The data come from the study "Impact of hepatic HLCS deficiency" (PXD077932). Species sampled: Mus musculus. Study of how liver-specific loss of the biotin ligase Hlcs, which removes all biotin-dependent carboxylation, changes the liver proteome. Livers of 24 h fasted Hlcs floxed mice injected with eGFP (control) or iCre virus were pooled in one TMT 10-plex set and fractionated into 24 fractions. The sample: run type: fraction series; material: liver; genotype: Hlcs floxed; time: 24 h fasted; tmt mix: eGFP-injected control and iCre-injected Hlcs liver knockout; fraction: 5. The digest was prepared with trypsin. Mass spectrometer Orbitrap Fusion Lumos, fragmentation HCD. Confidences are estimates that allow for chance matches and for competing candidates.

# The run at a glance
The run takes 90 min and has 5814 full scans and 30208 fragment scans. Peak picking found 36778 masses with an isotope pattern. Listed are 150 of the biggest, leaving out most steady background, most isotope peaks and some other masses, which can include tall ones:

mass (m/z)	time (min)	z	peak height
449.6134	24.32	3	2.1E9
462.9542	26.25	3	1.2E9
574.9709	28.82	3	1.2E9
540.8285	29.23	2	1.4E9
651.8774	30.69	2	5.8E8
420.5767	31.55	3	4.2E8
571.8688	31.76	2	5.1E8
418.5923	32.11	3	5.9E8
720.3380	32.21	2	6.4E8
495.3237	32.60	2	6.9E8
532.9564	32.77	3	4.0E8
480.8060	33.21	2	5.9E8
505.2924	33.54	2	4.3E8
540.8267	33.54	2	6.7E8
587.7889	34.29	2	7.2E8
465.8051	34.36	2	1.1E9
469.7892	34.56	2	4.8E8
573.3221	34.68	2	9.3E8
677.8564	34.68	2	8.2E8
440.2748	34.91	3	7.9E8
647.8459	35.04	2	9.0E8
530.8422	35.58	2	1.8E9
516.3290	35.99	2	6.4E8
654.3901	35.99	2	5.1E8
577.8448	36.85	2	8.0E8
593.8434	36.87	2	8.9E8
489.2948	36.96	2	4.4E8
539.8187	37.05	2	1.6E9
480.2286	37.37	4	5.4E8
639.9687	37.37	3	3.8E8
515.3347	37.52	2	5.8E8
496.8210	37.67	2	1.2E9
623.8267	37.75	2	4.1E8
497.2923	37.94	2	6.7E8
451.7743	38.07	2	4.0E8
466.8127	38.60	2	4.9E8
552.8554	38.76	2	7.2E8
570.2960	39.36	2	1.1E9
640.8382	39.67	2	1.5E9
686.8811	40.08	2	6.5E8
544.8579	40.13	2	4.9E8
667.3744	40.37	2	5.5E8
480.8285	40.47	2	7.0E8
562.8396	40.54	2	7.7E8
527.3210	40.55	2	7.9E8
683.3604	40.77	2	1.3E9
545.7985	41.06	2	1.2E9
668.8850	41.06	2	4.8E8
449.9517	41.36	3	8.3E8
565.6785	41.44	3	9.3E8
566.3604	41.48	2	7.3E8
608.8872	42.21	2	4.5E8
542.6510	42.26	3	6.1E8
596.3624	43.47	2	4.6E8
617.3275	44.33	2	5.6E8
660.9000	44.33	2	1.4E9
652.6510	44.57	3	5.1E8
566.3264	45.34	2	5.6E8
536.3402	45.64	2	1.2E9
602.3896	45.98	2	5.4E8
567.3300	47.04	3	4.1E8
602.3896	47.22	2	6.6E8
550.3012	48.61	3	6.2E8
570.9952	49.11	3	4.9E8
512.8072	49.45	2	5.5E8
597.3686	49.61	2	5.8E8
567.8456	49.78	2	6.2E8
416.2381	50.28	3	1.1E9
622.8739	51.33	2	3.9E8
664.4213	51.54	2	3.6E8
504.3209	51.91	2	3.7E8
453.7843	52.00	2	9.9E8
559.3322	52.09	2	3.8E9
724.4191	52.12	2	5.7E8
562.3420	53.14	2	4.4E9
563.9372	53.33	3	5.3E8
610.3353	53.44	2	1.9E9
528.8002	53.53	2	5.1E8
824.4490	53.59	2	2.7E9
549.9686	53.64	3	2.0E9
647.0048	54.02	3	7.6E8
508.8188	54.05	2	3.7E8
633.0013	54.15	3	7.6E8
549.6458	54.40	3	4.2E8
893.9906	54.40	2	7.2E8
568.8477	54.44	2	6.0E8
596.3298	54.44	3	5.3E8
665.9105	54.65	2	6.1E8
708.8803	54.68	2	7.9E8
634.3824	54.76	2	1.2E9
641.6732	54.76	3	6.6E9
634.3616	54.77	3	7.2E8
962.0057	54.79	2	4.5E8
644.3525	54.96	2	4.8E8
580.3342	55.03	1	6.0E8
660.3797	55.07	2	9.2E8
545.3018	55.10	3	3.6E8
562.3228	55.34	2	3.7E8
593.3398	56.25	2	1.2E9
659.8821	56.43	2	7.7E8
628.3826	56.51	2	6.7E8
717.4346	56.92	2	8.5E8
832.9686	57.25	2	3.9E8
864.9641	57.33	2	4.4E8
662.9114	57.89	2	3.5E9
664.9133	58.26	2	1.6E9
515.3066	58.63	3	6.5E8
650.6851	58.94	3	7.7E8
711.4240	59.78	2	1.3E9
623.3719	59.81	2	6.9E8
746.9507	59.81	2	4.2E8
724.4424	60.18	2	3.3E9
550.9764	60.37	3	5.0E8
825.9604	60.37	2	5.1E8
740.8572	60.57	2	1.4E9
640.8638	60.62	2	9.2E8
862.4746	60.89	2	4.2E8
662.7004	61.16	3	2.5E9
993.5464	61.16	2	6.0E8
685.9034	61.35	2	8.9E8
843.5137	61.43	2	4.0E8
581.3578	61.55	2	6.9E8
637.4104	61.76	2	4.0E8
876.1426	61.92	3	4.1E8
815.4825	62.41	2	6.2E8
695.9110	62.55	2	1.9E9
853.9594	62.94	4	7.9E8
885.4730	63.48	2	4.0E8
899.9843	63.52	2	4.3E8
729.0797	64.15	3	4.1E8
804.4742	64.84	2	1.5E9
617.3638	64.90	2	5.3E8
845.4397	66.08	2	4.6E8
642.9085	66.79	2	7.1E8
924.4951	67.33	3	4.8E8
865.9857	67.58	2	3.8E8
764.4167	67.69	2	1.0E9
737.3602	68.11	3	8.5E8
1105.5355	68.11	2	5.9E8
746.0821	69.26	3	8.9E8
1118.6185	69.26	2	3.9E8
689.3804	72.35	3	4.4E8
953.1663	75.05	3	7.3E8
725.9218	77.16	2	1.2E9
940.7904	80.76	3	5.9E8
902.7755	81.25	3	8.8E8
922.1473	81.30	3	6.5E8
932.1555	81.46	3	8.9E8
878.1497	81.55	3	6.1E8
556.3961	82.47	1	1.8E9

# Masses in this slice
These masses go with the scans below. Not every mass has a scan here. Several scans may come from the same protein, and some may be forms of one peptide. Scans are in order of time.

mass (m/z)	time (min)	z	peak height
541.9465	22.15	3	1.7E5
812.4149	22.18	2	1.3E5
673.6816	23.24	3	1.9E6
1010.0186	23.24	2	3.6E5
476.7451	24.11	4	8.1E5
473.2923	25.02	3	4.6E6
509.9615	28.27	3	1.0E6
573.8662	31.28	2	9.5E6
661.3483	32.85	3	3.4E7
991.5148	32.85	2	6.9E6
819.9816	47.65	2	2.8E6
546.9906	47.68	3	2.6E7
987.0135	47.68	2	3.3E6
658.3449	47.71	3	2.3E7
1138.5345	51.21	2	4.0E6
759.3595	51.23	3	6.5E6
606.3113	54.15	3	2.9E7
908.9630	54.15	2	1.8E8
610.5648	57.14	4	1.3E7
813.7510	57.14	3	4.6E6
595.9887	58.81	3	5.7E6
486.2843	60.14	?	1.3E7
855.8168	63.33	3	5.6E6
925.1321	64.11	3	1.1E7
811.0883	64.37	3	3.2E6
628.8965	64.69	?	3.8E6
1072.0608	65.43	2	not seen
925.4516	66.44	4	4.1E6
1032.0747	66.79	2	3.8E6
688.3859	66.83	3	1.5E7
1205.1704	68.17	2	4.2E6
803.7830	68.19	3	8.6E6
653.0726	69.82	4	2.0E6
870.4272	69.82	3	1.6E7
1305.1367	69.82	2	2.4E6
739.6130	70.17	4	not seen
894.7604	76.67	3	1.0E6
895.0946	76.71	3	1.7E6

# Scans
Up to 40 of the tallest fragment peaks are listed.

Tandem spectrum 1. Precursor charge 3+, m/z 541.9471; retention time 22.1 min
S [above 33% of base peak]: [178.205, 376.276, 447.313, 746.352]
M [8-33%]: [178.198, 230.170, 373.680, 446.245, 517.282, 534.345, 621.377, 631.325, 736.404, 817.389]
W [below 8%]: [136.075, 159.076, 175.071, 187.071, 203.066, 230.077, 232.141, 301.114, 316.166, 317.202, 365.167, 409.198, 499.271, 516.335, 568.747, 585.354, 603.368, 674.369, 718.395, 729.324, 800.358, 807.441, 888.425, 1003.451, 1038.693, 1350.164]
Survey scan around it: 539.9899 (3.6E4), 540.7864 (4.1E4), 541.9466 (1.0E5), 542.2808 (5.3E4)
Proposed peptides:
- (tmt)-SEANDAADSSAK(tmt) (prob. 0.99)
From: Protein CASC3 (Casc3, Q8K3W3)
Ion assignments: y1+ +K(tmt) 376.276, y2+ +A 447.313, y3+ +S 534.345, y4+ +S 621.377, y5+ +D 736.404, y6+ +A 807.441, b1+ +(tmt)-S 317.202, b2+ +E 446.245, b3+ +A 517.282, b4+ +N 631.325, b5+ +D 746.352, b6+ +A 817.389, b7+ +A 888.425, b8+ +D 1003.451, y3-H2O+ 516.335, y4-H2O+ 603.368, y5-H2O+ 718.395, b3-H2O+ 499.271, b5-NH3+ 729.324, b6-NH3+ 800.358, int. SA 159.076, int. SS 175.071, int. DA 187.071, int. DS 203.066, int. ND 230.077, int. AND 301.114, tag ion 230.170

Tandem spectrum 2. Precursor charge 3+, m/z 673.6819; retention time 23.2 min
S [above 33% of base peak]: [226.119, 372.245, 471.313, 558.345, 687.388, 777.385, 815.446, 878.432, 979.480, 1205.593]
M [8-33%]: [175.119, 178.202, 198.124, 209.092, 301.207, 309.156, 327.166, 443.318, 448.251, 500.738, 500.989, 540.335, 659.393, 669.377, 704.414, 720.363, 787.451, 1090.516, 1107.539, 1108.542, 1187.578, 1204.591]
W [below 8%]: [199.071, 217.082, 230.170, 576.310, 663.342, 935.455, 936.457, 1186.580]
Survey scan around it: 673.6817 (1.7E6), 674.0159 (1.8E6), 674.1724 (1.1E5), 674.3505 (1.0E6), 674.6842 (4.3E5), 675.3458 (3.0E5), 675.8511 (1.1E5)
Proposed peptides:
- (tmt)-AAVSEQPQTTGGSQATTR (prob. 0.99)
From: Ladinin-1 (Lad1, P57016)
Ion assignments: y1+ +R 175.119, y4+ +ATT 448.251, y5+ +Q 576.310, y6+ +S 663.342, y7+ +G 720.363, y8+ +G 777.385, y9+ +T 878.432, y10+ +T 979.480, y11+ +Q 1107.539, y12+ +P 1204.591, b1+ +(tmt)-A 301.207, b2+ +A 372.245, b3+ +V 471.313, b4+ +S 558.345, b5+ +E 687.388, b6+ +Q 815.446, y11-NH3+ 1090.516, y12-H2O+ 1186.580, b4-H2O+ 540.335, b5-H2O+ 669.377, a3+ 443.318, a5+ 659.393, a6+ 787.451, int. QP-CO 198.124, int. SE-H2O 199.071, int. SE 217.082, int. QP 226.119, int. PQT-H2O 309.156, int. PQT 327.166, tag ion 230.170, y11+ M+1 1108.542

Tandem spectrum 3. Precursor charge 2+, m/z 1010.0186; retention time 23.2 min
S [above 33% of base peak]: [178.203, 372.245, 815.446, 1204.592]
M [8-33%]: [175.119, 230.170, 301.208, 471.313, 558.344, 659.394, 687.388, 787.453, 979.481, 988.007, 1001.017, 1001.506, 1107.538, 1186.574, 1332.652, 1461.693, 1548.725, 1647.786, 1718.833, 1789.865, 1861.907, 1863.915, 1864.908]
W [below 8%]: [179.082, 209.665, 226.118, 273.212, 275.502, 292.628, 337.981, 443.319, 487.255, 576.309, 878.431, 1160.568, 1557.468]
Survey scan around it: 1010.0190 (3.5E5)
Same neutral mass as scan 2, in a different charge state and at about the same time. The peaks in common include that scan's b5+, b6+, y1+, y5+, y9+, y10+, y11+ and y12+.
Proposed peptides:
- (tmt)-AAVSEQPQTTGGSQATTR (prob. 0.99)
From: Ladinin-1 (Lad1, P57016)
Ion assignments: y1+ +R 175.119, y5+ 576.309, y9+ 878.431, y10+ +T 979.481, y11+ +Q 1107.538, y12+ +P 1204.592, y13+ +Q 1332.652, y14+ +E 1461.693, y15+ +S 1548.725, y16+ +V 1647.786, y17+ +A 1718.833, b1+ +(tmt)-A 301.208, b2+ +A 372.245, b3+ +V 471.313, b4+ +S 558.344, b5+ +E 687.388, b6+ +Q 815.446, y12-H2O+ 1186.574, a1+ 273.212, a3+ 443.319, a5+ 659.394, a6+ 787.453, p-H2O++ 1001.017, p-NH3++ 1001.506, int. QP 226.118, tag ion 230.170

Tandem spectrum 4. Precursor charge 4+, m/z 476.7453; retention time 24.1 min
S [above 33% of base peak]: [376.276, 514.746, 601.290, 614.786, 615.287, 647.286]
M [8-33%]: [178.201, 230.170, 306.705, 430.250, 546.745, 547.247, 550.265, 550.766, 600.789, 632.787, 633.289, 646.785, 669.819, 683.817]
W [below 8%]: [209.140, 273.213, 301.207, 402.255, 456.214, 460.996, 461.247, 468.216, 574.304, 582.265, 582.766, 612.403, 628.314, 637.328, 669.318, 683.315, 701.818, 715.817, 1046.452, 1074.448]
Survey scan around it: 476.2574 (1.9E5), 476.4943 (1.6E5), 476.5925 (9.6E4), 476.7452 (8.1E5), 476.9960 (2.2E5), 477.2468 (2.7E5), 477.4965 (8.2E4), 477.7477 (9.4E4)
Proposed peptides:
- (tmt)-AEM(ox)DREDAEHVK(tmt) (prob. 0.99)
From: Cadherin-1 (Cdh1, P09803)
Ion assignments: y1+ +K(tmt) 376.276, y3+ +HV 612.403, y3++ 306.705, b1+ +(tmt)-A 301.207, b2+ +E 430.250, b7++ 546.745, b8++ +A 582.265, b9++ +E 646.785, b4-CH4SO+ 628.314, a1+ 273.213, a2+ 402.255, tag ion 230.170, b7++ M+1 547.247

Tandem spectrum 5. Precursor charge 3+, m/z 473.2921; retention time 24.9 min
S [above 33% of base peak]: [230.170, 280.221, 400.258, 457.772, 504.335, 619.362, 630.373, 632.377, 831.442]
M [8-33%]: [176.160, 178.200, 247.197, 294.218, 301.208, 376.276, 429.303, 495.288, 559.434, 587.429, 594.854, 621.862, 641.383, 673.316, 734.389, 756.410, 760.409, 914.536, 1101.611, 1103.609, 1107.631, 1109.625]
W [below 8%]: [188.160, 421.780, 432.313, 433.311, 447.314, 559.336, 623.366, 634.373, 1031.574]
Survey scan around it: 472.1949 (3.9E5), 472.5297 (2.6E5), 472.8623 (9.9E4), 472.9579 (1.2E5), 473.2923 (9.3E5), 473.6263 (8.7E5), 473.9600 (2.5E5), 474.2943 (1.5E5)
Proposed peptides: none found

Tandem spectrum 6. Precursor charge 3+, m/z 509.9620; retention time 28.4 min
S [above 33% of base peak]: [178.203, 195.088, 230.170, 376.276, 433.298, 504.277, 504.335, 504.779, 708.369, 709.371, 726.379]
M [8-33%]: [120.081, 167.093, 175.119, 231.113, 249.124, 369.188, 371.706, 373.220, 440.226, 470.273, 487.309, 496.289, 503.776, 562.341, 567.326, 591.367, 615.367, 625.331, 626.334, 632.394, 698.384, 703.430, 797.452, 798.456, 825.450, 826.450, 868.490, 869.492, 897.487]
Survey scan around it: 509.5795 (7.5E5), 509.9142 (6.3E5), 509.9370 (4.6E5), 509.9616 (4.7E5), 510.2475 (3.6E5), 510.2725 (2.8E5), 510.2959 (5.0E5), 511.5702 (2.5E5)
Proposed peptides:
- RLPEETVAQQK(tmt) (prob. 0.99)
From: Ladinin-1 (Lad1, P57016)
Ion assignments: y1+ +K(tmt) 376.276, y2+ +Q 504.335, y3+ +Q 632.394, y4+ +A 703.430, b4+ 496.289, b5+ +E 625.331, b6+ +T 726.379, b7+ +V 825.450, y2-NH3+ 487.309, y3-NH3+ 615.367, b3-H2O++ 175.119, b6-H2O+ 708.369, b9-H2O++ 503.776, a6+ 698.384, a7+ 797.452, tag ion 230.170

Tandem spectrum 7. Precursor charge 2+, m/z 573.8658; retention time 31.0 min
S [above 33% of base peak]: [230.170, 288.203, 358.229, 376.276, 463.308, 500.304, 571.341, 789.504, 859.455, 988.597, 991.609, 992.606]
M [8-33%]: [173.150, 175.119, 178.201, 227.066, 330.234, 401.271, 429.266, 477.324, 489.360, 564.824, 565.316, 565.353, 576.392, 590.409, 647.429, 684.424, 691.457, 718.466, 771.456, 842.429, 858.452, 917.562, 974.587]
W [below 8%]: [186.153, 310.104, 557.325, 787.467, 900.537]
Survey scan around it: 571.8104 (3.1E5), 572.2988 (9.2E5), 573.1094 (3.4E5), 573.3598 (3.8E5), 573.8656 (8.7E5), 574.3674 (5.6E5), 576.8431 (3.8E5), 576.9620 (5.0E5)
Proposed peptides:
- (tmt)-QAAALSK(tmt) (prob. 0.99)
From: Hypoxia up-regulated protein 1 (Hyou1, Q9JKR6) (or a close relative)
Ion assignments: y1+ +K(tmt) 376.276, y2+ +S 463.308, y3+ +L 576.392, y4+ +A 647.429, y5+ +A 718.466, y6+ +A 789.504, b1+ +(tmt)-Q 358.229, b2+ +A 429.266, b3+ +A 500.304, b4+ +A 571.341, b5+ +L 684.424, b6+ +S 771.456, a1+ 330.234, a2+ 401.271, p-NH3++ 565.353, tag ion 230.170

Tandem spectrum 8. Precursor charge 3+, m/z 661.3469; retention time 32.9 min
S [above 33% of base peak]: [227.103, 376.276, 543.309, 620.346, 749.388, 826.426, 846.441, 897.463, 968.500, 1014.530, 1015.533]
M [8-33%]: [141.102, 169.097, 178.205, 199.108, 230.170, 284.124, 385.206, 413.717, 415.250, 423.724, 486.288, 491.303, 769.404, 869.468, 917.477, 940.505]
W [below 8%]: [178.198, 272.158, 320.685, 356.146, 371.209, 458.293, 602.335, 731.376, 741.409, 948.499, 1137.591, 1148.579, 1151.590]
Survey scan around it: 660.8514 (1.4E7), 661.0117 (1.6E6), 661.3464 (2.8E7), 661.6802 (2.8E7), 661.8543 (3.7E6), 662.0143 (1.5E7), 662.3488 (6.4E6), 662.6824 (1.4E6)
Proposed peptides:
- (tmt)-GQAGPEGAAPAPEEDK(tmt) (prob. 0.99)
From: Hypoxia up-regulated protein 1 (Hyou1, Q9JKR6)
Ion assignments: y1+ +K(tmt) 376.276, y2+ +D 491.303, y3+ +E 620.346, y4+ +E 749.388, y5+ +P 846.441, y5++ 423.724, y6+ +A 917.477, y7+ +P 1014.530, b2+ +(tmt)-GQ 415.250, b3+ +A 486.288, b4+ +G 543.309, b6+ +PE 769.404, b7+ +G 826.426, b8+ +A 897.463, b9+ +A 968.500, y3-H2O+ 602.335, y4-H2O+ 731.376, a3+ 458.293, a6+ 741.409, a8+ 869.468, a9+ 940.505, int. AP-CO 141.102, int. AP 169.097, int. PE-CO 199.108, int. PE 227.103, int. GPE 284.124, int. PEE 356.146, tag ion 230.170, y7+ M+1 1015.533

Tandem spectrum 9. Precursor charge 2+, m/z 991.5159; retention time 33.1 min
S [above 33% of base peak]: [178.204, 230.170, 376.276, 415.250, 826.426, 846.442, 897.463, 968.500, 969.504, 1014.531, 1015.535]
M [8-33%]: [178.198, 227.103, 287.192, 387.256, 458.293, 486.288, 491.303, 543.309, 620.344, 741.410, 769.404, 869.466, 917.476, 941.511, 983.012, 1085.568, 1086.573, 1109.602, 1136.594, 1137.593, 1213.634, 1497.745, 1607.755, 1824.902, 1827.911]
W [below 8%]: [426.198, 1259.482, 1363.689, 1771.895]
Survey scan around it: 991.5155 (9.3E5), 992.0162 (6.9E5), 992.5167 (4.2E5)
The same neutral mass as scan 8, at another charge and at about the same time. Recurring here: scan 8's b8+, b9+, y1+, y2+, y3+, y5+, y6+ and y7+.
Proposed peptides:
- (tmt)-GQAGPEGAAPAPEEDK(tmt) (prob. 0.99)
From: Hypoxia up-regulated protein 1 (Hyou1, Q9JKR6)
Ion assignments: y1+ +K(tmt) 376.276, y2+ +D 491.303, y3+ +E 620.344, y5+ +PE 846.442, y6+ +A 917.476, y7+ +P 1014.531, y8+ +A 1085.568, y10+ +GA 1213.634, b1+ +(tmt)-G 287.192, b2+ +Q 415.250, b3+ +A 486.288, b4+ +G 543.309, b6+ +PE 769.404, b7+ +G 826.426, b8+ +A 897.463, b9+ +A 968.500, b11+ +PA 1136.594, a2+ 387.256, a3+ 458.293, a6+ 741.410, a8+ 869.466, int. PE 227.103, int. PEGAA 426.198, tag ion 230.170, b9+ M+1 969.504, y7+ M+1 1015.535, y8+ M+1 1086.573

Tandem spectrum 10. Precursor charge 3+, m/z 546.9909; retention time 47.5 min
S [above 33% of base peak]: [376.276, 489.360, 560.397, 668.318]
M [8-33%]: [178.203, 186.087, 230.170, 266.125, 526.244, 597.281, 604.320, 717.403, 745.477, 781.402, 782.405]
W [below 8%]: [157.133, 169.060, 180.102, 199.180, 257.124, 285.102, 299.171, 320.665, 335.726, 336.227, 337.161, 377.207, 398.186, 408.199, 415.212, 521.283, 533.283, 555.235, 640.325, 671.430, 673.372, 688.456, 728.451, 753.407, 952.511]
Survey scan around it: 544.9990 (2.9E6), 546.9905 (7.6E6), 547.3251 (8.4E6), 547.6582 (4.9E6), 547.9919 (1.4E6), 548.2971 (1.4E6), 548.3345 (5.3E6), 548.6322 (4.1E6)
Proposed peptides:
- LM(ox)HQAALLGQALK(tmt) (prob. 0.95)
From: Thioredoxin reductase 1, cytoplasmic (Txnrd1, Q9JMH6)
Ion assignments: y1+ +K(tmt) 376.276, y2+ +L 489.360, y3+ +A 560.397, y4+ +Q 688.456, y5+ +G 745.477, b3+ +LM(ox)H 398.186, b4+ +Q 526.244, b5+ +A 597.281, b6+ +A 668.318, b7+ +L 781.402, y4-NH3+ 671.430, y5-NH3+ 728.451, b5-CH4SO+ 533.283, b6-CH4SO+ 604.320, b7-CH4SO+ 717.403, a6+ 640.325, a7+ 753.407, int. GQ 186.087, int. GQA 257.124, int. HQ 266.125, int. M(ox)H 285.102, int. LGQ 299.171, int. HQA 337.161, int. HQAA 408.199, tag ion 230.170

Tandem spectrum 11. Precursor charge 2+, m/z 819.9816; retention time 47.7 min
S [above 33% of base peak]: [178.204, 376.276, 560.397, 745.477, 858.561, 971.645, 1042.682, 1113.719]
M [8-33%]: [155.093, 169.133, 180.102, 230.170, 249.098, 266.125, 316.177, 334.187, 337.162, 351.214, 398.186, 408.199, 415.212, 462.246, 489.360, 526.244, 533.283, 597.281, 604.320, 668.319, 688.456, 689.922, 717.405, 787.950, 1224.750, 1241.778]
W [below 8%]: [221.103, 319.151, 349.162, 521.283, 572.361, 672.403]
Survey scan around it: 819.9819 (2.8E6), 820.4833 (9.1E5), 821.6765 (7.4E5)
Same neutral mass as scan 10, in a different charge state and at about the same time. The peaks in common include that scan's b4+, b5+, b6+, y1+, y2+, y3+, y4+ and y5+.
Proposed peptides:
- LM(ox)HQAALLGQALK(tmt) (prob. 0.99)
From: Thioredoxin reductase 1, cytoplasmic (Txnrd1, Q9JMH6)
Ion assignments: y1+ +K(tmt) 376.276, y2+ +L 489.360, y3+ +A 560.397, y4+ +Q 688.456, y5+ +G 745.477, y6+ +L 858.561, y7+ +L 971.645, y8+ +A 1042.682, y9+ +A 1113.719, y10+ +Q 1241.778, y11++ +H 689.922, b3+ +LM(ox)H 398.186, b4+ +Q 526.244, b5+ +A 597.281, b6+ +A 668.319, y10-NH3+ 1224.750, b3-CH4SO+ 334.187, b4-CH4SO+ 462.246, b5-CH4SO+ 533.283, b6-CH4SO+ 604.320, b7-CH4SO+ 717.405, int. HQ 266.125, int. HQA 337.162, int. HQAA 408.199, tag ion 230.170

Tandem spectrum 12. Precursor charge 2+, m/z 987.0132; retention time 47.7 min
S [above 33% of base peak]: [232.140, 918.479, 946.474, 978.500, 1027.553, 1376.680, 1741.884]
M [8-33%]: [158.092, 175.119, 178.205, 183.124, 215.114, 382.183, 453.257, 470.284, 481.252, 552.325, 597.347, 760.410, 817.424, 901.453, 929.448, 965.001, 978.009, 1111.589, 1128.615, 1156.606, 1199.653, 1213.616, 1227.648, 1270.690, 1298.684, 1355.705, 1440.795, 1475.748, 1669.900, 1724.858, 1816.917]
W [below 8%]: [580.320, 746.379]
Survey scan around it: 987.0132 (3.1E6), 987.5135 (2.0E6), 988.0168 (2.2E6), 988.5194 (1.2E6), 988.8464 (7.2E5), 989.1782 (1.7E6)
Proposed peptides:
- RAGNVVYGEPIAAGLGTDGR (prob. 0.99)
From: Dihydropyrimidinase (Dpys, Q9EQF5)
Ion assignments: y1+ +R 175.119, y2+ +G 232.140, y8+ 746.379, y11+ +PIA 1027.553, y13+ +GE 1213.616, y14+ +Y 1376.680, y15+ +V 1475.748, y19+ 1816.917, b6+ 597.347, b7+ +Y 760.410, b8+ +G 817.424, b9+ +E 946.474, b11+ +PI 1156.606, b12+ +A 1227.648, b13+ +A 1298.684, b14+ +G 1355.705, b18+ 1741.884, y1-NH3+ 158.092, y2-NH3+ 215.114, b4-NH3+ 382.183, b5-NH3+ 481.252, b6-NH3+ 580.320, b9-NH3+ 929.448, b18-NH3+ 1724.858, a9+ 918.479, a11+ 1128.615, a12+ 1199.653, a13+ 1270.690, p-H2O++ 978.009, p-NH3++ 978.500

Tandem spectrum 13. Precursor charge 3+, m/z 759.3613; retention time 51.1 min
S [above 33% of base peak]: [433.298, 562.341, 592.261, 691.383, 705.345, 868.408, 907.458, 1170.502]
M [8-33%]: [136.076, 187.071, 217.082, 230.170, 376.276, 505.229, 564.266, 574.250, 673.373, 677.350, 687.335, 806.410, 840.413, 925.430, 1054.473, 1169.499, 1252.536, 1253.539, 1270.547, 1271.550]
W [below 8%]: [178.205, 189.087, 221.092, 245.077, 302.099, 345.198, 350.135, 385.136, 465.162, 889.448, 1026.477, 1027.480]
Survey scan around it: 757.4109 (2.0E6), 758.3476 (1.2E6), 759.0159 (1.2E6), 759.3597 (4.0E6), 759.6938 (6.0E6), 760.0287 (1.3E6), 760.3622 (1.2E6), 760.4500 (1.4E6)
Proposed peptides:
- (tmt)-DC(cam)SIYGEDTVTDEEGK(tmt) (prob. 0.99)
From: BOS complex subunit NOMO1 (Nomo1, Q6GQT9)
Ion assignments: y1+ +K(tmt) 376.276, y2+ +G 433.298, y3+ +E 562.341, y4+ +E 691.383, y5+ +D 806.410, y6+ +T 907.458, b1+ +(tmt)-D 345.198, b2+ +C(cam) 505.229, b3+ +S 592.261, b4+ +I 705.345, b5+ +Y 868.408, b6+ +G 925.430, b7+ +E 1054.473, b8+ +D 1169.499, b9+ +T 1270.547, y4-H2O+ 673.373, y6-H2O+ 889.448, b3-H2O+ 574.250, b4-H2O+ 687.335, b9-H2O+ 1252.536, a3+ 564.266, a4+ 677.350, a5+ 840.413, a7+ 1026.477, int. GE 187.071, int. DT-CO 189.087, int. DT 217.082, int. YG 221.092, int. ED 245.077, int. GED 302.099, int. YGE 350.135, int. YGED 465.162, imm Y 136.076, tag ion 230.170, a7+ M+1 1027.480, b8+ M+1 1170.502, b9-H2O+ M+1 1253.539, b9+ M+1 1271.550

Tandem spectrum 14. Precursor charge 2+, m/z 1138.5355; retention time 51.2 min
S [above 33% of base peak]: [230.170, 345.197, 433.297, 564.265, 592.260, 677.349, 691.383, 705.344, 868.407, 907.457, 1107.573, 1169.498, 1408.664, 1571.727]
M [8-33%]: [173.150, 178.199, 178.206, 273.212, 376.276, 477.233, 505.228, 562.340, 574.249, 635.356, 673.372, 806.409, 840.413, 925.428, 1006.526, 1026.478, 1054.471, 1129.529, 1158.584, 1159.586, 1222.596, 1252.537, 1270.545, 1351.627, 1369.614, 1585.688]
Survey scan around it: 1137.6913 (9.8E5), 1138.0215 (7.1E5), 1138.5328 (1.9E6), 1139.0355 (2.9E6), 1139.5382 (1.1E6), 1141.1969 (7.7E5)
The same neutral mass as scan 13, in a different charge state and at about the same time. Recurring here: scan 13's b8+, b9+, y1+, y2+, y3+, y4+, y5+ and y6+.
Proposed peptides:
- (tmt)-DC(cam)SIYGEDTVTDEEGK(tmt) (prob. 0.99)
From: BOS complex subunit NOMO1 (Nomo1, Q6GQT9)
Ion assignments: y1+ +K(tmt) 376.276, y2+ +G 433.297, y3+ +E 562.340, y4+ +E 691.383, y5+ +D 806.409, y6+ +T 907.457, y7+ +V 1006.526, y8+ +T 1107.573, y9+ +D 1222.596, y11+ +GE 1408.664, y12+ +Y 1571.727, b1+ +(tmt)-D 345.197, b2+ +C(cam) 505.228, b3+ +S 592.260, b4+ +I 705.344, b5+ +Y 868.407, b6+ +G 925.428, b7+ +E 1054.471, b8+ +D 1169.498, b9+ +T 1270.545, b10+ +V 1369.614, b12+ +TD 1585.688, y4-H2O+ 673.372, b3-H2O+ 574.249, b9-H2O+ 1252.537, a2+ 477.233, a3+ 564.265, a4+ 677.349, a5+ 840.413, a7+ 1026.478, p-H2O++ 1129.529, tag ion 230.170

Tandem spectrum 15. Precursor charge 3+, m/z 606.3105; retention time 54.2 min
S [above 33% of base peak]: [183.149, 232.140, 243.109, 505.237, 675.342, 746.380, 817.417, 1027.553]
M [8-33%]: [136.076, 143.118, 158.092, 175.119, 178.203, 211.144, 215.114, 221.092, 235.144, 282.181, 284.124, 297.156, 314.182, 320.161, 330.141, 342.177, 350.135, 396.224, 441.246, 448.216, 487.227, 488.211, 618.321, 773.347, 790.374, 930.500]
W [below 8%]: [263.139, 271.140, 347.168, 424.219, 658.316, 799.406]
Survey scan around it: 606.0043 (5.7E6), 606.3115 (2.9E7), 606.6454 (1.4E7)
Relative to scan 12, the neutral mass is about 156.10 Da lighter. Shared peaks include that scan's y1+, y2+, y8+ and y11+. Shifted by that mass: scan 12's b6+ to 441.246 (b5+ here), b9+ to 790.374 (b8+ here).
Proposed peptides:
- AGNVVYGEPIAAGLGTDGR (prob. 0.99)
From: Dihydropyrimidinase (Dpys, Q9EQF5)
Ion assignments: y1+ +R 175.119, y2+ +G 232.140, y3+ +D 347.168, y4+ +T 448.216, y5+ +G 505.237, y6+ +L 618.321, y7+ +G 675.342, y8+ +A 746.380, y9+ +A 817.417, y10+ +I 930.500, y11+ +P 1027.553, b3+ +AGN 243.109, b4+ +V 342.177, b5+ +V 441.246, b8+ +YGE 790.374, y1-NH3+ 158.092, y3-NH3+ 330.141, y5-H2O+ 487.227, y5-NH3+ 488.211, y7-NH3+ 658.316, y9-H2O+ 799.406, b5-NH3+ 424.219, b8-NH3+ 773.347, a3+ 215.114, a4+ 314.182, int. PI-CO 183.149, int. PI 211.144, int. YG 221.092, int. VY-CO 235.144, int. VY 263.139, int. GNV 271.140, int. PIA 282.181, int. GEP 284.124, int. VYG 320.161, int. YGE 350.135, imm Y 136.076

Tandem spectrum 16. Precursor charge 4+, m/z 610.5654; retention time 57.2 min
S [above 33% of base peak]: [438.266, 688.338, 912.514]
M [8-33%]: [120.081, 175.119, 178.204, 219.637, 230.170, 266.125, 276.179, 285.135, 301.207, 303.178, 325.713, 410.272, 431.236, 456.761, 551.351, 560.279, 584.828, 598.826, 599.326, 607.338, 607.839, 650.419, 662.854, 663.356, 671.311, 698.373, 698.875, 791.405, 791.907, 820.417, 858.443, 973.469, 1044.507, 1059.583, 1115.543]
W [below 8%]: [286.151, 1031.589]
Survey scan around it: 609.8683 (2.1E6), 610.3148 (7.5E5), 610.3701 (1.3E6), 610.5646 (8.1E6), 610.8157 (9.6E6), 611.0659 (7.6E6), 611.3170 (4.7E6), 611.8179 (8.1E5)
Proposed peptides:
- (tmt)-AHIVFDFHQAADGIQEQQR (prob. 0.99)
From: Adenylosuccinate synthetase isozyme 2 (Adss2, P46664)
Ion assignments: y1+ +R 175.119, y2+ +Q 303.178, y3+ +Q 431.236, y4+ +E 560.279, y5+ +Q 688.338, y7+ +GI 858.443, y8+ +D 973.469, y9+ +A 1044.507, y10+ +A 1115.543, b1+ +(tmt)-A 301.207, b2+ +H 438.266, b2++ 219.637, b3+ +I 551.351, b3++ 276.179, b4+ +V 650.419, b4++ 325.713, b6+ +FD 912.514, b6++ 456.761, b7+ +F 1059.583, b8++ +H 598.826, b9++ +Q 662.854, b10++ +A 698.373, b12++ +AD 791.405, y2-NH3+ 286.151, y5-NH3+ 671.311, a2+ 410.272, a7+ 1031.589, int. HQ 266.125, int. FH 285.135, imm F 120.081, tag ion 230.170, b8++ M+1 599.326, b9++ M+1 663.356, b10++ M+1 698.875, b12++ M+1 791.907

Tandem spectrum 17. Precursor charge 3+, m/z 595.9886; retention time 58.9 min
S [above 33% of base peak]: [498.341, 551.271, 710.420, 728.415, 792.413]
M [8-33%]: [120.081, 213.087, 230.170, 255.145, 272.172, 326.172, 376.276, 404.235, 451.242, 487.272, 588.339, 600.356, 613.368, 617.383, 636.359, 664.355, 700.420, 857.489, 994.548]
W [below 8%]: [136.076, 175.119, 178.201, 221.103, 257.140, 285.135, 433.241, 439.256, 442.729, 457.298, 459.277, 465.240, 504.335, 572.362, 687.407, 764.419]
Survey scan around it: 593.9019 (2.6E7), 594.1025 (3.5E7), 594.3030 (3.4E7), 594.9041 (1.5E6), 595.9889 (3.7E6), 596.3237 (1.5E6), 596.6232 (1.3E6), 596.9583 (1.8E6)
Proposed peptides:
- (tmt)-SSM(ox)LQHFPDILPR (prob. 0.99)
From: Alpha-tocopherol transfer protein (Ttpa, Q8BWP5)
Ion assignments: y1+ +R 175.119, y2+ +P 272.172, y4+ +IL 498.341, y5+ +D 613.368, y6+ +P 710.420, y7+ +F 857.489, y8+ +H 994.548, b2+ +(tmt)-SS 404.235, b3+ +M(ox) 551.271, b4+ +L 664.355, b5+ +Q 792.413, b6++ +H 465.240, y2-NH3+ 255.145, b3-CH4SO+ 487.272, b4-CH4SO+ 600.356, b5-CH4SO+ 728.415, a4+ 636.359, a5+ 764.419, int. PD 213.087, int. HF-CO 257.140, int. HF 285.135, int. PDI 326.172, int. PDIL 439.256, imm F 120.081, tag ion 230.170

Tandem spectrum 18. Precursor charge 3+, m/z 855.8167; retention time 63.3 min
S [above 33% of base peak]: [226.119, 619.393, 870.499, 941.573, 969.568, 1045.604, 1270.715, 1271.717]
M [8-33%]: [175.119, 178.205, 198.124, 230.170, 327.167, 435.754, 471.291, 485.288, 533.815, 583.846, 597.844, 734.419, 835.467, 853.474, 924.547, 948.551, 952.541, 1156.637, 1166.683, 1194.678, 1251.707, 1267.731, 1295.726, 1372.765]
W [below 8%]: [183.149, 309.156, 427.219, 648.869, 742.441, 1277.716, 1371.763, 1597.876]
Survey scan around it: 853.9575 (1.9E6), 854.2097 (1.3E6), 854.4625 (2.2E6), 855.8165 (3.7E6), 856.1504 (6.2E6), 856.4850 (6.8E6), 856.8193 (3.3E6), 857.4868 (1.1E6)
Proposed peptides:
- (tmt)-RVQEAGVPQTPQPLTDAFLLR (prob. 0.99)
From: Alpha-tocopherol transfer protein (Ttpa, Q8BWP5)
Ion assignments: y1+ +R 175.119, y5+ 619.393, y6+ +D 734.419, y7+ +T 835.467, y8+ +L 948.551, y9+ +P 1045.604, y11+ +PQ 1270.715, y12+ +T 1371.763, b4+ 742.441, b6+ +AG 870.499, b6++ 435.754, b7+ +V 969.568, b7++ 485.288, b8++ +P 533.815, b9+ +Q 1194.678, b9++ 597.844, b10+ +T 1295.726, y10-NH3+ 1156.637, b6-NH3+ 853.474, b7-NH3+ 952.541, b10-H2O+ 1277.716, a7+ 941.573, a9+ 1166.683, a10+ 1267.731, int. PQ-CO 198.124, int. PQ 226.119, int. PQT-H2O 309.156, int. PQT 327.167, int. PLTD 427.219, tag ion 230.170, y11+ M+1 1271.717, y12+ M+1 1372.765

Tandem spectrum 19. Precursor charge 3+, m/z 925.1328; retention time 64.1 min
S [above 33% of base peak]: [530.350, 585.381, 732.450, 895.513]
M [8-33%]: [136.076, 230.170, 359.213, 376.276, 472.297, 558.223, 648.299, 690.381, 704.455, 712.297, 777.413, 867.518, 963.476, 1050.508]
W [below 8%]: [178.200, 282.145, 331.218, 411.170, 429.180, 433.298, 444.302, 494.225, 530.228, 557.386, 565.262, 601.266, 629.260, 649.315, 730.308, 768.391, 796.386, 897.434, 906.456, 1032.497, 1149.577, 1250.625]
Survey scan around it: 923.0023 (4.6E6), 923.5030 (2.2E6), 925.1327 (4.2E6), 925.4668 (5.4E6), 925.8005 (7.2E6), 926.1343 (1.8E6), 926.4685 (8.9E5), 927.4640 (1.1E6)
Proposed peptides:
- (tmt)-ELLFYPPSM(ox)EATVSGESC(cam)PGK(tmt) (prob. 0.99)
From: BOS complex subunit NOMO1 (Nomo1, Q6GQT9)
Ion assignments: y1+ +K(tmt) 376.276, y2+ +G 433.298, y3+ +P 530.350, y4+ +C(cam) 690.381, y5+ +S 777.413, y6+ +E 906.456, y7+ +G 963.476, y8+ +S 1050.508, y9+ +V 1149.577, y10+ +T 1250.625, b1+ +(tmt)-E 359.213, b2+ +L 472.297, b3+ +L 585.381, b4+ +F 732.450, b5+ +Y 895.513, y8-H2O+ 1032.497, a1+ 331.218, a2+ 444.302, a3+ 557.386, a4+ 704.455, a5+ 867.518, int. PPS 282.145, int. PPSM(ox) 429.180, int. PPSM(ox)E 558.223, int. PPSM(ox)EA 629.260, imm Y 136.076, tag ion 230.170

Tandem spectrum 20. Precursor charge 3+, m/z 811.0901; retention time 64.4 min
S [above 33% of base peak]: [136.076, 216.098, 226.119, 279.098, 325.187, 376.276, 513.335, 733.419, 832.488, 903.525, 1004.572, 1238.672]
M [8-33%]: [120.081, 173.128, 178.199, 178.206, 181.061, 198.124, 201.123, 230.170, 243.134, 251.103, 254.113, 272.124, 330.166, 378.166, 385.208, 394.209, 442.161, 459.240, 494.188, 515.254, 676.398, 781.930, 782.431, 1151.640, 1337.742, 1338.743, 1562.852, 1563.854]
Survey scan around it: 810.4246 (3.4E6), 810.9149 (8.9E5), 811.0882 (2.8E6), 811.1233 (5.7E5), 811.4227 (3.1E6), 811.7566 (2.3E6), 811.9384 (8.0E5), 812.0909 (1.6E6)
Proposed peptides:
- SQYDYVLPQVSFTAVGYHK(tmt) (prob. 0.99)
From: BOS complex subunit NOMO1 (Nomo1, Q6GQT9)
Ion assignments: y1+ +K(tmt) 376.276, y2+ +H 513.335, y3+ +Y 676.398, y4+ +G 733.419, y5+ +V 832.488, y6+ +A 903.525, y7+ +T 1004.572, y8+ +F 1151.640, y9+ +S 1238.672, y10+ +V 1337.742, y12+ +PQ 1562.852, y12++ 781.930, b2+ +SQ 216.098, b4+ +YD 494.188, int. PQ-CO 198.124, int. PQ 226.119, int. YD-CO 251.103, int. YD 279.098, int. PQV 325.187, int. DYV 378.166, int. YDY 442.161, imm F 120.081, imm Y 136.076, tag ion 230.170, y12++ M+1 782.431, y10+ M+1 1338.743

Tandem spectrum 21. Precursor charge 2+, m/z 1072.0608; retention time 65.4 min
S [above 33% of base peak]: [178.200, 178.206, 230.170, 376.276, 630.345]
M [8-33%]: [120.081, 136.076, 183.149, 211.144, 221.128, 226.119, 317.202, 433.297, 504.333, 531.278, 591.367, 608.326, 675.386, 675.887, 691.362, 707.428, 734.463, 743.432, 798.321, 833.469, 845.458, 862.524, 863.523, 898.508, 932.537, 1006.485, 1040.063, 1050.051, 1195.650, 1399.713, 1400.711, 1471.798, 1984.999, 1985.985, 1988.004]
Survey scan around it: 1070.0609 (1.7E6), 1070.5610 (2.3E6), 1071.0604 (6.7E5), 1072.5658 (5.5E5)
Proposed peptides:
- (tmt)-SYQM(ox)WEPLELTSGK(tmt) (prob. 0.15)
- (tmt)-DWVIPPISC(cam)PEN(deam)EK(tmt) (prob. 0.10)
More than one peptide fits the precursor and some of the fragments.
Ion assignments for the first candidate: y1+ +K(tmt) 376.276, y2+ +G 433.297, y5+ +LTS 734.463, b1+ +(tmt)-S 317.202, b3+ +YQ 608.326, y11-CH4SO+ 1471.798, b4-CH4SO+ 691.362, b6-CH4SO+ 1006.485, p-CH4SO++ 1040.063, imm Y 136.076, tag ion 230.170

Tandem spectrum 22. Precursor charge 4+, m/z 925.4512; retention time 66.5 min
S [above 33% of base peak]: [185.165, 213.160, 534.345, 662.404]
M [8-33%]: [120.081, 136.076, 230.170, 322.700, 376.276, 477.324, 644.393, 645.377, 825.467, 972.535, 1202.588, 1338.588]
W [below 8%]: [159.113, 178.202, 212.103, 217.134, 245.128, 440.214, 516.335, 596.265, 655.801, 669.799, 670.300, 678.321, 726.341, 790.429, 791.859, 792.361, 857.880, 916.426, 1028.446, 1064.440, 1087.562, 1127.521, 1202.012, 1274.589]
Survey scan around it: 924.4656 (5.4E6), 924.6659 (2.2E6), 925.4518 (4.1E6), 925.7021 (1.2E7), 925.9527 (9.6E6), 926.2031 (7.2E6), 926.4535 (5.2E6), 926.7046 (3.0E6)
Proposed peptides:
- LVLPGGIDTHTHM(ox)QFPFMGSQSVDDFYQGTK(tmt) (prob. 0.45)
- LVLPGGIDTHTHMQFPFM(ox)GSQSVDDFYQGTK(tmt) (prob. 0.25)
- LVLP(ox)GGIDTHTHMQFPFMGSQSVDDFYQGTK(tmt) (prob. 0.15)
Same sequence; the site is what is uncertain.
From: Dihydropyrimidinase (Dpys, Q9EQF5)
Ion assignments for the first candidate: y1+ +K(tmt) 376.276, y2+ +T 477.324, y3+ +G 534.345, y4+ +Q 662.404, y5+ +Y 825.467, y6+ +F 972.535, y7+ +D 1087.562, y8+ +D 1202.588, b2+ +LV 213.160, y3-H2O+ 516.335, y4-H2O+ 644.393, y4-NH3+ 645.377, y4-H2O++ 322.700, a2+ 185.165, int. PGG 212.103, int. FP-CO 217.134, int. FP 245.128, int. PGGID 440.214, imm F 120.081, imm Y 136.076, tag ion 230.170

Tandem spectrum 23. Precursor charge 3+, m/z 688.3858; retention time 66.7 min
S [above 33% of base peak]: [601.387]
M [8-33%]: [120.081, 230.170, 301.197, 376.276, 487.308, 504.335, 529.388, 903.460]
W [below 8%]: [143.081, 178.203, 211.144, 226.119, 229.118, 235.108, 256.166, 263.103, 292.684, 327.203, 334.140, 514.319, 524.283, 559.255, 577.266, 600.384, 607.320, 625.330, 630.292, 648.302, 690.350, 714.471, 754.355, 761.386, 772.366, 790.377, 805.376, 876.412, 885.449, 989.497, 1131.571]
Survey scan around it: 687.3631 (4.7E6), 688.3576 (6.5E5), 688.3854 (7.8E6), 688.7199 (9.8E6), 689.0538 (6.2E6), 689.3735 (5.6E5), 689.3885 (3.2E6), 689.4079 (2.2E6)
Proposed peptides:
- AALAGGTTM(ox)IIDFAIPQK(tmt) (prob. 0.99)
From: Dihydropyrimidinase (Dpys, Q9EQF5)
Ion assignments: y1+ +K(tmt) 376.276, y2+ +Q 504.335, y3+ +P 601.387, y3++ 301.197, y4+ +I 714.471, b2+ +AA 143.081, b3+ +L 256.166, b4+ +A 327.203, b9+ 790.377, b10+ +I 903.460, b12+ +ID 1131.571, y2-NH3+ 487.308, y3-NH3++ 292.684, b7-H2O+ 524.283, b8-H2O+ 625.330, b9-H2O+ 772.366, b10-H2O+ 885.449, int. IP 211.144, int. PQ 226.119, int. ID 229.118, int. DF-CO 235.108, int. DF 263.103, int. DFA 334.140, imm F 120.081, tag ion 230.170

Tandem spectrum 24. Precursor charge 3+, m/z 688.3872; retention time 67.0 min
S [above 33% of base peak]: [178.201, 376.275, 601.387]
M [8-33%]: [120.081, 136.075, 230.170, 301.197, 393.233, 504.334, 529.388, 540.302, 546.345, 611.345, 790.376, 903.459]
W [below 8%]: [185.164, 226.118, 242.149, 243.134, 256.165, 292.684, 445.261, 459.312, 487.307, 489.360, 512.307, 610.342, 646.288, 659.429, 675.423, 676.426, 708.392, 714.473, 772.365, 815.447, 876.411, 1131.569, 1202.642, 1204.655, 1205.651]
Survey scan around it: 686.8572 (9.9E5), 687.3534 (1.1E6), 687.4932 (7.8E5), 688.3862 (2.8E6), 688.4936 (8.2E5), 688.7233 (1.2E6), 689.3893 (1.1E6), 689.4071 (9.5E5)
The same precursor as scan 23 and at about the same time. Shared peaks include that scan's b9+, b10+, b12+, y1+, y2+, y3+, y3++ and y4+.
Proposed peptides:
- AALAGGTTM(ox)IIDFAIPQK(tmt) (prob. 0.90)
From: Dihydropyrimidinase (Dpys, Q9EQF5)
Ion assignments: y1+ +K(tmt) 376.275, y2+ +Q 504.334, y3+ +P 601.387, y3++ 301.197, y4+ +I 714.473, b3+ +AAL 256.165, b9+ 790.376, b10+ +I 903.459, b12+ +ID 1131.569, y2-NH3+ 487.307, y3-NH3++ 292.684, b9-H2O+ 772.365, int. PQ 226.118, int. LAG 242.149, imm F 120.081, tag ion 230.170

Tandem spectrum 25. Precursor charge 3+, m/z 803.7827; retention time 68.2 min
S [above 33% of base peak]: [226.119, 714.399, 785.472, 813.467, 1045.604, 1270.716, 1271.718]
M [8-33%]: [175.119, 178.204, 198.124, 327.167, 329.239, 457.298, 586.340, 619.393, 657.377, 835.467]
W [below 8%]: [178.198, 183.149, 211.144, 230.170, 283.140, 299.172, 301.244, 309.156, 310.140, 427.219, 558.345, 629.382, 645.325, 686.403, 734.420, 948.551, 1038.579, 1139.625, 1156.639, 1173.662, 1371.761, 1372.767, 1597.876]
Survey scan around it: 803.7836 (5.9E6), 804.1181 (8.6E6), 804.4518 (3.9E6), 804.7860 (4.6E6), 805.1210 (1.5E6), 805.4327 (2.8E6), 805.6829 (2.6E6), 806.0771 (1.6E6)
Relative to scan 18, the neutral mass is about 156.10 Da lighter. Shared peaks include scan 18's y1+, y5+, y6+, y7+, y8+, y9+, y11+ and y12+. Moved by the same mass: scan 18's b4+ to 586.340 (b3+ here), b6+ to 714.399 (b5+ here), b7+ to 813.467 (b6+ here), b9+ to 1038.579 (b8+ here), b10+ to 1139.625 (b9+ here).
Proposed peptides:
- (tmt)-VQEAGVPQTPQPLTDAFLLR (prob. 0.99)
From: Alpha-tocopherol transfer protein (Ttpa, Q8BWP5)
Ion assignments: y1+ +R 175.119, y5+ 619.393, y6+ +D 734.420, y7+ +T 835.467, y8+ +L 948.551, y9+ +P 1045.604, y10+ +Q 1173.662, y11+ +P 1270.716, y12+ +T 1371.761, b1+ +(tmt)-V 329.239, b2+ +Q 457.298, b3+ +E 586.340, b4+ +A 657.377, b5+ +G 714.399, b6+ +V 813.467, b8+ +PQ 1038.579, b9+ +T 1139.625, y10-NH3+ 1156.639, a1+ 301.244, a3+ 558.345, a4+ 629.382, a5+ 686.403, a6+ 785.472, int. PL-CO 183.149, int. PQ-CO 198.124, int. PL 211.144, int. PQ 226.119, int. PQT-H2O 309.156, int. PQT 327.167, int. PLTD 427.219, int. PLTDAF 645.325, tag ion 230.170, y11+ M+1 1271.718, y12+ M+1 1372.767

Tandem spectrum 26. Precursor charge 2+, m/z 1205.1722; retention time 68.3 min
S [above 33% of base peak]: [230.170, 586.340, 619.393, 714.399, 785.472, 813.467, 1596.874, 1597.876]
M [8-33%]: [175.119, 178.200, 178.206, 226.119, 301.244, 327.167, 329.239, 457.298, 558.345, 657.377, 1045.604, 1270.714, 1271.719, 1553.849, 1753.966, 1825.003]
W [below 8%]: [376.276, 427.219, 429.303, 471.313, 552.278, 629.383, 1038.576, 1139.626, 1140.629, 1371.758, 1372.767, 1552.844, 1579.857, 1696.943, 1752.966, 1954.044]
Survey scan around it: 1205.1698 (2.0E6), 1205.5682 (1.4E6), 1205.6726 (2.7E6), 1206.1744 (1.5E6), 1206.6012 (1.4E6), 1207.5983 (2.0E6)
The same neutral mass as scan 25, in a different charge state and at about the same time. Recurring here: that scan's b6+, b8+, b9+, y1+, y5+, y9+, y11+ and y12+.
Proposed peptides:
- (tmt)-VQEAGVPQTPQPLTDAFLLR (prob. 0.99)
From: Alpha-tocopherol transfer protein (Ttpa, Q8BWP5)
Ion assignments: y1+ +R 175.119, y5+ 619.393, y9+ 1045.604, y11+ +PQ 1270.714, y12+ +T 1371.758, y14+ +PQ 1596.874, y16+ +GV 1752.966, b1+ +(tmt)-V 329.239, b2+ +Q 457.298, b3+ +E 586.340, b4+ +A 657.377, b5+ +G 714.399, b6+ +V 813.467, b8+ +PQ 1038.576, b9+ +T 1139.626, y14-NH3+ 1579.857, a1+ 301.244, a2+ 429.303, a3+ 558.345, a4+ 629.383, a6+ 785.472, int. PQ 226.119, int. PQT 327.167, int. PLTD 427.219, int. PQTPQ 552.278, tag ion 230.170, b9+ M+1 1140.629, y11+ M+1 1271.719, y12+ M+1 1372.767

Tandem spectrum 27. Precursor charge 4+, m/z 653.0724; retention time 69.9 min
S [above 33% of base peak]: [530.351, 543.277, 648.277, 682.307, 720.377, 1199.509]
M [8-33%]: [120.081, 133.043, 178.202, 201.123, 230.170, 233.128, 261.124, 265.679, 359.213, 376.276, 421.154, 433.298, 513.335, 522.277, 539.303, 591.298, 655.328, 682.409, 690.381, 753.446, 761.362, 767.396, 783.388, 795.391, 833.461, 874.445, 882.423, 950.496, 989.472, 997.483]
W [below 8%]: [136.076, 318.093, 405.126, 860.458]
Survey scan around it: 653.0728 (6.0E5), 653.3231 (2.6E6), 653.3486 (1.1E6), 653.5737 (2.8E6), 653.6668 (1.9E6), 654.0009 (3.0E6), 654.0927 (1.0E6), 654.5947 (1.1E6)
Proposed peptides:
- (tmt)-EYC(cam)ISSDDLFSLPYC(cam)PGK(tmt) (prob. 0.99)
From: Thioredoxin reductase 1, cytoplasmic (Txnrd1, Q9JMH6)
Ion assignments: y1+ +K(tmt) 376.276, y2+ +G 433.298, y3+ +P 530.351, y3++ 265.679, y4+ +C(cam) 690.381, y6+ +PY 950.496, b1+ +(tmt)-E 359.213, b2+ +Y 522.277, b3+ +C(cam) 682.307, b4+ +I 795.391, b5+ +S 882.423, b8+ +SDD 1199.509, a4+ 767.396, int. IS 201.123, int. PY-CO 233.128, int. PY 261.124, int. SDD 318.093, int. SSDD 405.126, int. PYC(cam) 421.154, imm F 120.081, imm C(cam) 133.043, imm Y 136.076, tag ion 230.170
Probable co-eluting peptide: (tmt)-IDFDLHDLIPSC(cam)ER/3 at m/z 653.67, with y5+ 648.277, b4+ 720.377, y6+ 761.362, b5+ 833.461, y7+ 874.445, y8+ 989.472

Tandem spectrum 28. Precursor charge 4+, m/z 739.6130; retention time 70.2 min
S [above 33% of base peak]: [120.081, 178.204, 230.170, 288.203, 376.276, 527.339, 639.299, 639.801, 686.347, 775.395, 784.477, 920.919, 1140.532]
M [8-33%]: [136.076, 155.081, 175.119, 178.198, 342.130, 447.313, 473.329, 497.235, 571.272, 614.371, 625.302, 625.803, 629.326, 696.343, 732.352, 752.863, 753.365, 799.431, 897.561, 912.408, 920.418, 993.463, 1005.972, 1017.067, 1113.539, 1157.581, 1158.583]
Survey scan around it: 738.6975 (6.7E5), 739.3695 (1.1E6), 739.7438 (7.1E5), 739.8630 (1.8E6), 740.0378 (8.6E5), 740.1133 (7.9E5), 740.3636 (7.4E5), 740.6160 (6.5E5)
Proposed peptides:
- (tmt)-YSHDFNFHINYGDLGFLGPEDLR (prob. 0.99)
From: Hypoxia up-regulated protein 1 (Hyou1, Q9JKR6)
Ion assignments: y1+ +R 175.119, y2+ +L 288.203, y5+ +PED 629.326, y6+ +G 686.347, y7+ +L 799.431, b4+ 732.352, b6+ +FN 993.463, b6++ 497.235, b7+ +F 1140.532, b8++ +H 639.299, b10++ +IN 752.863, b13++ +YGD 920.418, int. GP 155.081, int. PED 342.130, imm F 120.081, imm Y 136.076, tag ion 230.170, b8++ M+1 639.801

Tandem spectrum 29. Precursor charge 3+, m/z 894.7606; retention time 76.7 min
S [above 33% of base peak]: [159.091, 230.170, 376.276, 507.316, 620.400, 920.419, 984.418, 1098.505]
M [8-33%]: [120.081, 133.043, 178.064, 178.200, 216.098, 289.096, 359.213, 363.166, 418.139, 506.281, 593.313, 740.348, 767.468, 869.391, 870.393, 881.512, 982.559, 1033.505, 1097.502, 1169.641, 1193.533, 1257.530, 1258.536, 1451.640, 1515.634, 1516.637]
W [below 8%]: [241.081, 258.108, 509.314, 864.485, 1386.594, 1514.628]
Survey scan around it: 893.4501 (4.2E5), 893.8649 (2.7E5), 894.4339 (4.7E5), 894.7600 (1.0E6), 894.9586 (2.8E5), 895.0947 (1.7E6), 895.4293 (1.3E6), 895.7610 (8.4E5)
Proposed peptides:
- (tmt)-EFSM(ox)EDIC(cam)QEWTNFIMK(tmt) (prob. 0.99)
From: Alpha-tocopherol transfer protein (Ttpa, Q8BWP5)
Ion assignments: y1+ +K(tmt) 376.276, y2+ +M 507.316, y3+ +I 620.400, y4+ +F 767.468, y5+ +N 881.512, y6+ +T 982.559, b1+ +(tmt)-E 359.213, b2+ +F 506.281, b3+ +S 593.313, b4+ +M(ox) 740.348, b5+ +E 869.391, b6+ +D 984.418, b7+ +I 1097.502, b8+ +C(cam) 1257.530, b10+ +QE 1514.628, y5-NH3+ 864.485, b6-CH4SO+ 920.419, b7-CH4SO+ 1033.505, b8-CH4SO+ 1193.533, int. TN 216.098, int. QE 258.108, int. C(cam)Q 289.096, int. TNF 363.166, int. C(cam)QE 418.139, imm F 120.081, imm C(cam) 133.043, imm W 159.091, tag ion 230.170, b5+ M+1 870.393, b7+ M+1 1098.505, b8+ M+1 1258.536, b10+ M+1 1515.634, b10+ M+2 1516.637

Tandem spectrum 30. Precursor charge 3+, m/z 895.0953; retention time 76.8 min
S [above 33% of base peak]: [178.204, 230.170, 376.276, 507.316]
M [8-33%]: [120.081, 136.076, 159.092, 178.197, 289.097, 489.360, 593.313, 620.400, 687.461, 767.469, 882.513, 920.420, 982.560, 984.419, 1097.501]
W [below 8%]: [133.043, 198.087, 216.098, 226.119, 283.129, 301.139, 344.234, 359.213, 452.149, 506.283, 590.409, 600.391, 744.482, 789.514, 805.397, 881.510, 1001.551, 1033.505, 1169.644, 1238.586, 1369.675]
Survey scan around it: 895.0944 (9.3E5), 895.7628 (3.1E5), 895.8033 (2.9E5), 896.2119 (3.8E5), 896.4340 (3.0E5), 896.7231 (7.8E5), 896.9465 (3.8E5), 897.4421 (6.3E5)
Proposed peptides:
- (tmt)-EFSM(ox)EDIC(cam)QEWTNFIMK(tmt) as its M+1 isotope (prob. 0.99)
From: Alpha-tocopherol transfer protein (Ttpa, Q8BWP5)
Ion assignments: y1+ +K(tmt) 376.276, y2+ +M 507.316, y3+ +I 620.400, y4+ +F 767.469, y5+ +N 881.510, y6+ +T 982.560, b1+ +(tmt)-E 359.213, b2+ +F 506.283, b3+ +S 593.313, b6+ +M(ox)ED 984.419, b7+ +I 1097.501, b5-CH4SO+ 805.397, b6-CH4SO+ 920.420, b7-CH4SO+ 1033.505, int. TN-H2O 198.087, int. TN 216.098, int. C(cam)Q 289.097, imm F 120.081, imm C(cam) 133.043, imm W 159.092, tag ion 230.170, y5+ M+1 882.513

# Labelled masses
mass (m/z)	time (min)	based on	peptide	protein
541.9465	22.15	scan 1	(tmt)-SEANDAADSSAK(tmt)	Casc3
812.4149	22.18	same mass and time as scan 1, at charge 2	(tmt)-SEANDAADSSAK(tmt)	Casc3
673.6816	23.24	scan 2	(tmt)-AAVSEQPQTTGGSQATTR	Lad1
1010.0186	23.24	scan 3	(tmt)-AAVSEQPQTTGGSQATTR	Lad1
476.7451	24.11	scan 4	(tmt)-AEM(ox)DREDAEHVK(tmt)	Cdh1
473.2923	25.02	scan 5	unassigned	-
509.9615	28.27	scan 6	RLPEETVAQQK(tmt)	Lad1
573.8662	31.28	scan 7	(tmt)-QAAALSK(tmt)	Hyou1 (or a close relative)
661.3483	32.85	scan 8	(tmt)-GQAGPEGAAPAPEEDK(tmt)	Hyou1
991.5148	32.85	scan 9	(tmt)-GQAGPEGAAPAPEEDK(tmt)	Hyou1
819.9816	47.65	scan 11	LM(ox)HQAALLGQALK(tmt)	Txnrd1
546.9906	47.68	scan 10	LM(ox)HQAALLGQALK(tmt)	Txnrd1
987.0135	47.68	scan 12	RAGNVVYGEPIAAGLGTDGR	Dpys
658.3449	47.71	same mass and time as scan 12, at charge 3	RAGNVVYGEPIAAGLGTDGR	Dpys
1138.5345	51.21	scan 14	(tmt)-DC(cam)SIYGEDTVTDEEGK(tmt)	Nomo1
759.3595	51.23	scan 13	(tmt)-DC(cam)SIYGEDTVTDEEGK(tmt)	Nomo1
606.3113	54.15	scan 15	AGNVVYGEPIAAGLGTDGR	Dpys
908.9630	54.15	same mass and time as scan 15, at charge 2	AGNVVYGEPIAAGLGTDGR	Dpys
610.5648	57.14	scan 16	(tmt)-AHIVFDFHQAADGIQEQQR	Adss2
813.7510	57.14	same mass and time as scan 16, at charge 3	(tmt)-AHIVFDFHQAADGIQEQQR	Adss2
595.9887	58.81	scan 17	(tmt)-SSM(ox)LQHFPDILPR	Ttpa
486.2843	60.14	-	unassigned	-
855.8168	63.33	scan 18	(tmt)-RVQEAGVPQTPQPLTDAFLLR	Ttpa
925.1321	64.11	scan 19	(tmt)-ELLFYPPSM(ox)EATVSGESC(cam)PGK(tmt)	Nomo1
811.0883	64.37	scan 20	SQYDYVLPQVSFTAVGYHK(tmt)	Nomo1
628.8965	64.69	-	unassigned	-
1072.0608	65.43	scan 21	(tmt)-SYQM(ox)WEPLELTSGK(tmt) (only a guess)	-
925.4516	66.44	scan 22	LVLPGGIDTHTHM(ox)QFPFMGSQSVDDFYQGTK(tmt) (site uncertain)	Dpys
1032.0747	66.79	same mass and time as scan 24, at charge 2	AALAGGTTM(ox)IIDFAIPQK(tmt)	Dpys
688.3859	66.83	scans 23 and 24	AALAGGTTM(ox)IIDFAIPQK(tmt)	Dpys
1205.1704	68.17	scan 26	(tmt)-VQEAGVPQTPQPLTDAFLLR	Ttpa
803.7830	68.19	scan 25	(tmt)-VQEAGVPQTPQPLTDAFLLR	Ttpa
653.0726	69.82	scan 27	(tmt)-EYC(cam)ISSDDLFSLPYC(cam)PGK(tmt)	Txnrd1
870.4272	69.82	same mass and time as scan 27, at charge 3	(tmt)-EYC(cam)ISSDDLFSLPYC(cam)PGK(tmt)	Txnrd1
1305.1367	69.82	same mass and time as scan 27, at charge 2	(tmt)-EYC(cam)ISSDDLFSLPYC(cam)PGK(tmt)	Txnrd1
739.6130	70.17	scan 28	(tmt)-YSHDFNFHINYGDLGFLGPEDLR	Hyou1
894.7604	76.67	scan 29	(tmt)-EFSM(ox)EDIC(cam)QEWTNFIMK(tmt)	Ttpa
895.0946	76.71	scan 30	(tmt)-EFSM(ox)EDIC(cam)QEWTNFIMK(tmt) as its M+1 isotope	Ttpa

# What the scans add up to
- Scans 2, 3 and 6: 2 peptides of Ladinin-1 (Lad1, P57016). These scans cover residues 170-180 and 300-317 of its 528 residues.
- Scans 7, 8, 9 and 28: 3 peptides of Hypoxia up-regulated protein 1 (Hyou1, Q9JKR6). These scans cover residues 422-428, 487-509 and 670-685 of its 999 residues. 1 of the peptides could also come from a close relative.
- Scans 10, 11 and 27: 2 peptides of Thioredoxin reductase 1, cytoplasmic (Txnrd1, Q9JMH6). These scans cover residues 183-195 and 289-306 of its 613 residues.
- Scans 12, 15, 22, 23 and 24: 4 peptides of Dihydropyrimidinase (Dpys, Q9EQF5). These scans cover residues 58-106 and 263-282 of its 519 residues.
- Scans 13, 14, 19 and 20: 3 peptides of BOS complex subunit NOMO1 (Nomo1, Q6GQT9). These scans cover residues 763-783, 979-994 and 1113-1131 of its 1214 residues.
- Scans 17, 18, 25, 26, 29 and 30: 4 peptides of Alpha-tocopherol transfer protein (Ttpa, Q8BWP5). These scans cover residues 34-54, 231-243 and 249-265 of its 278 residues.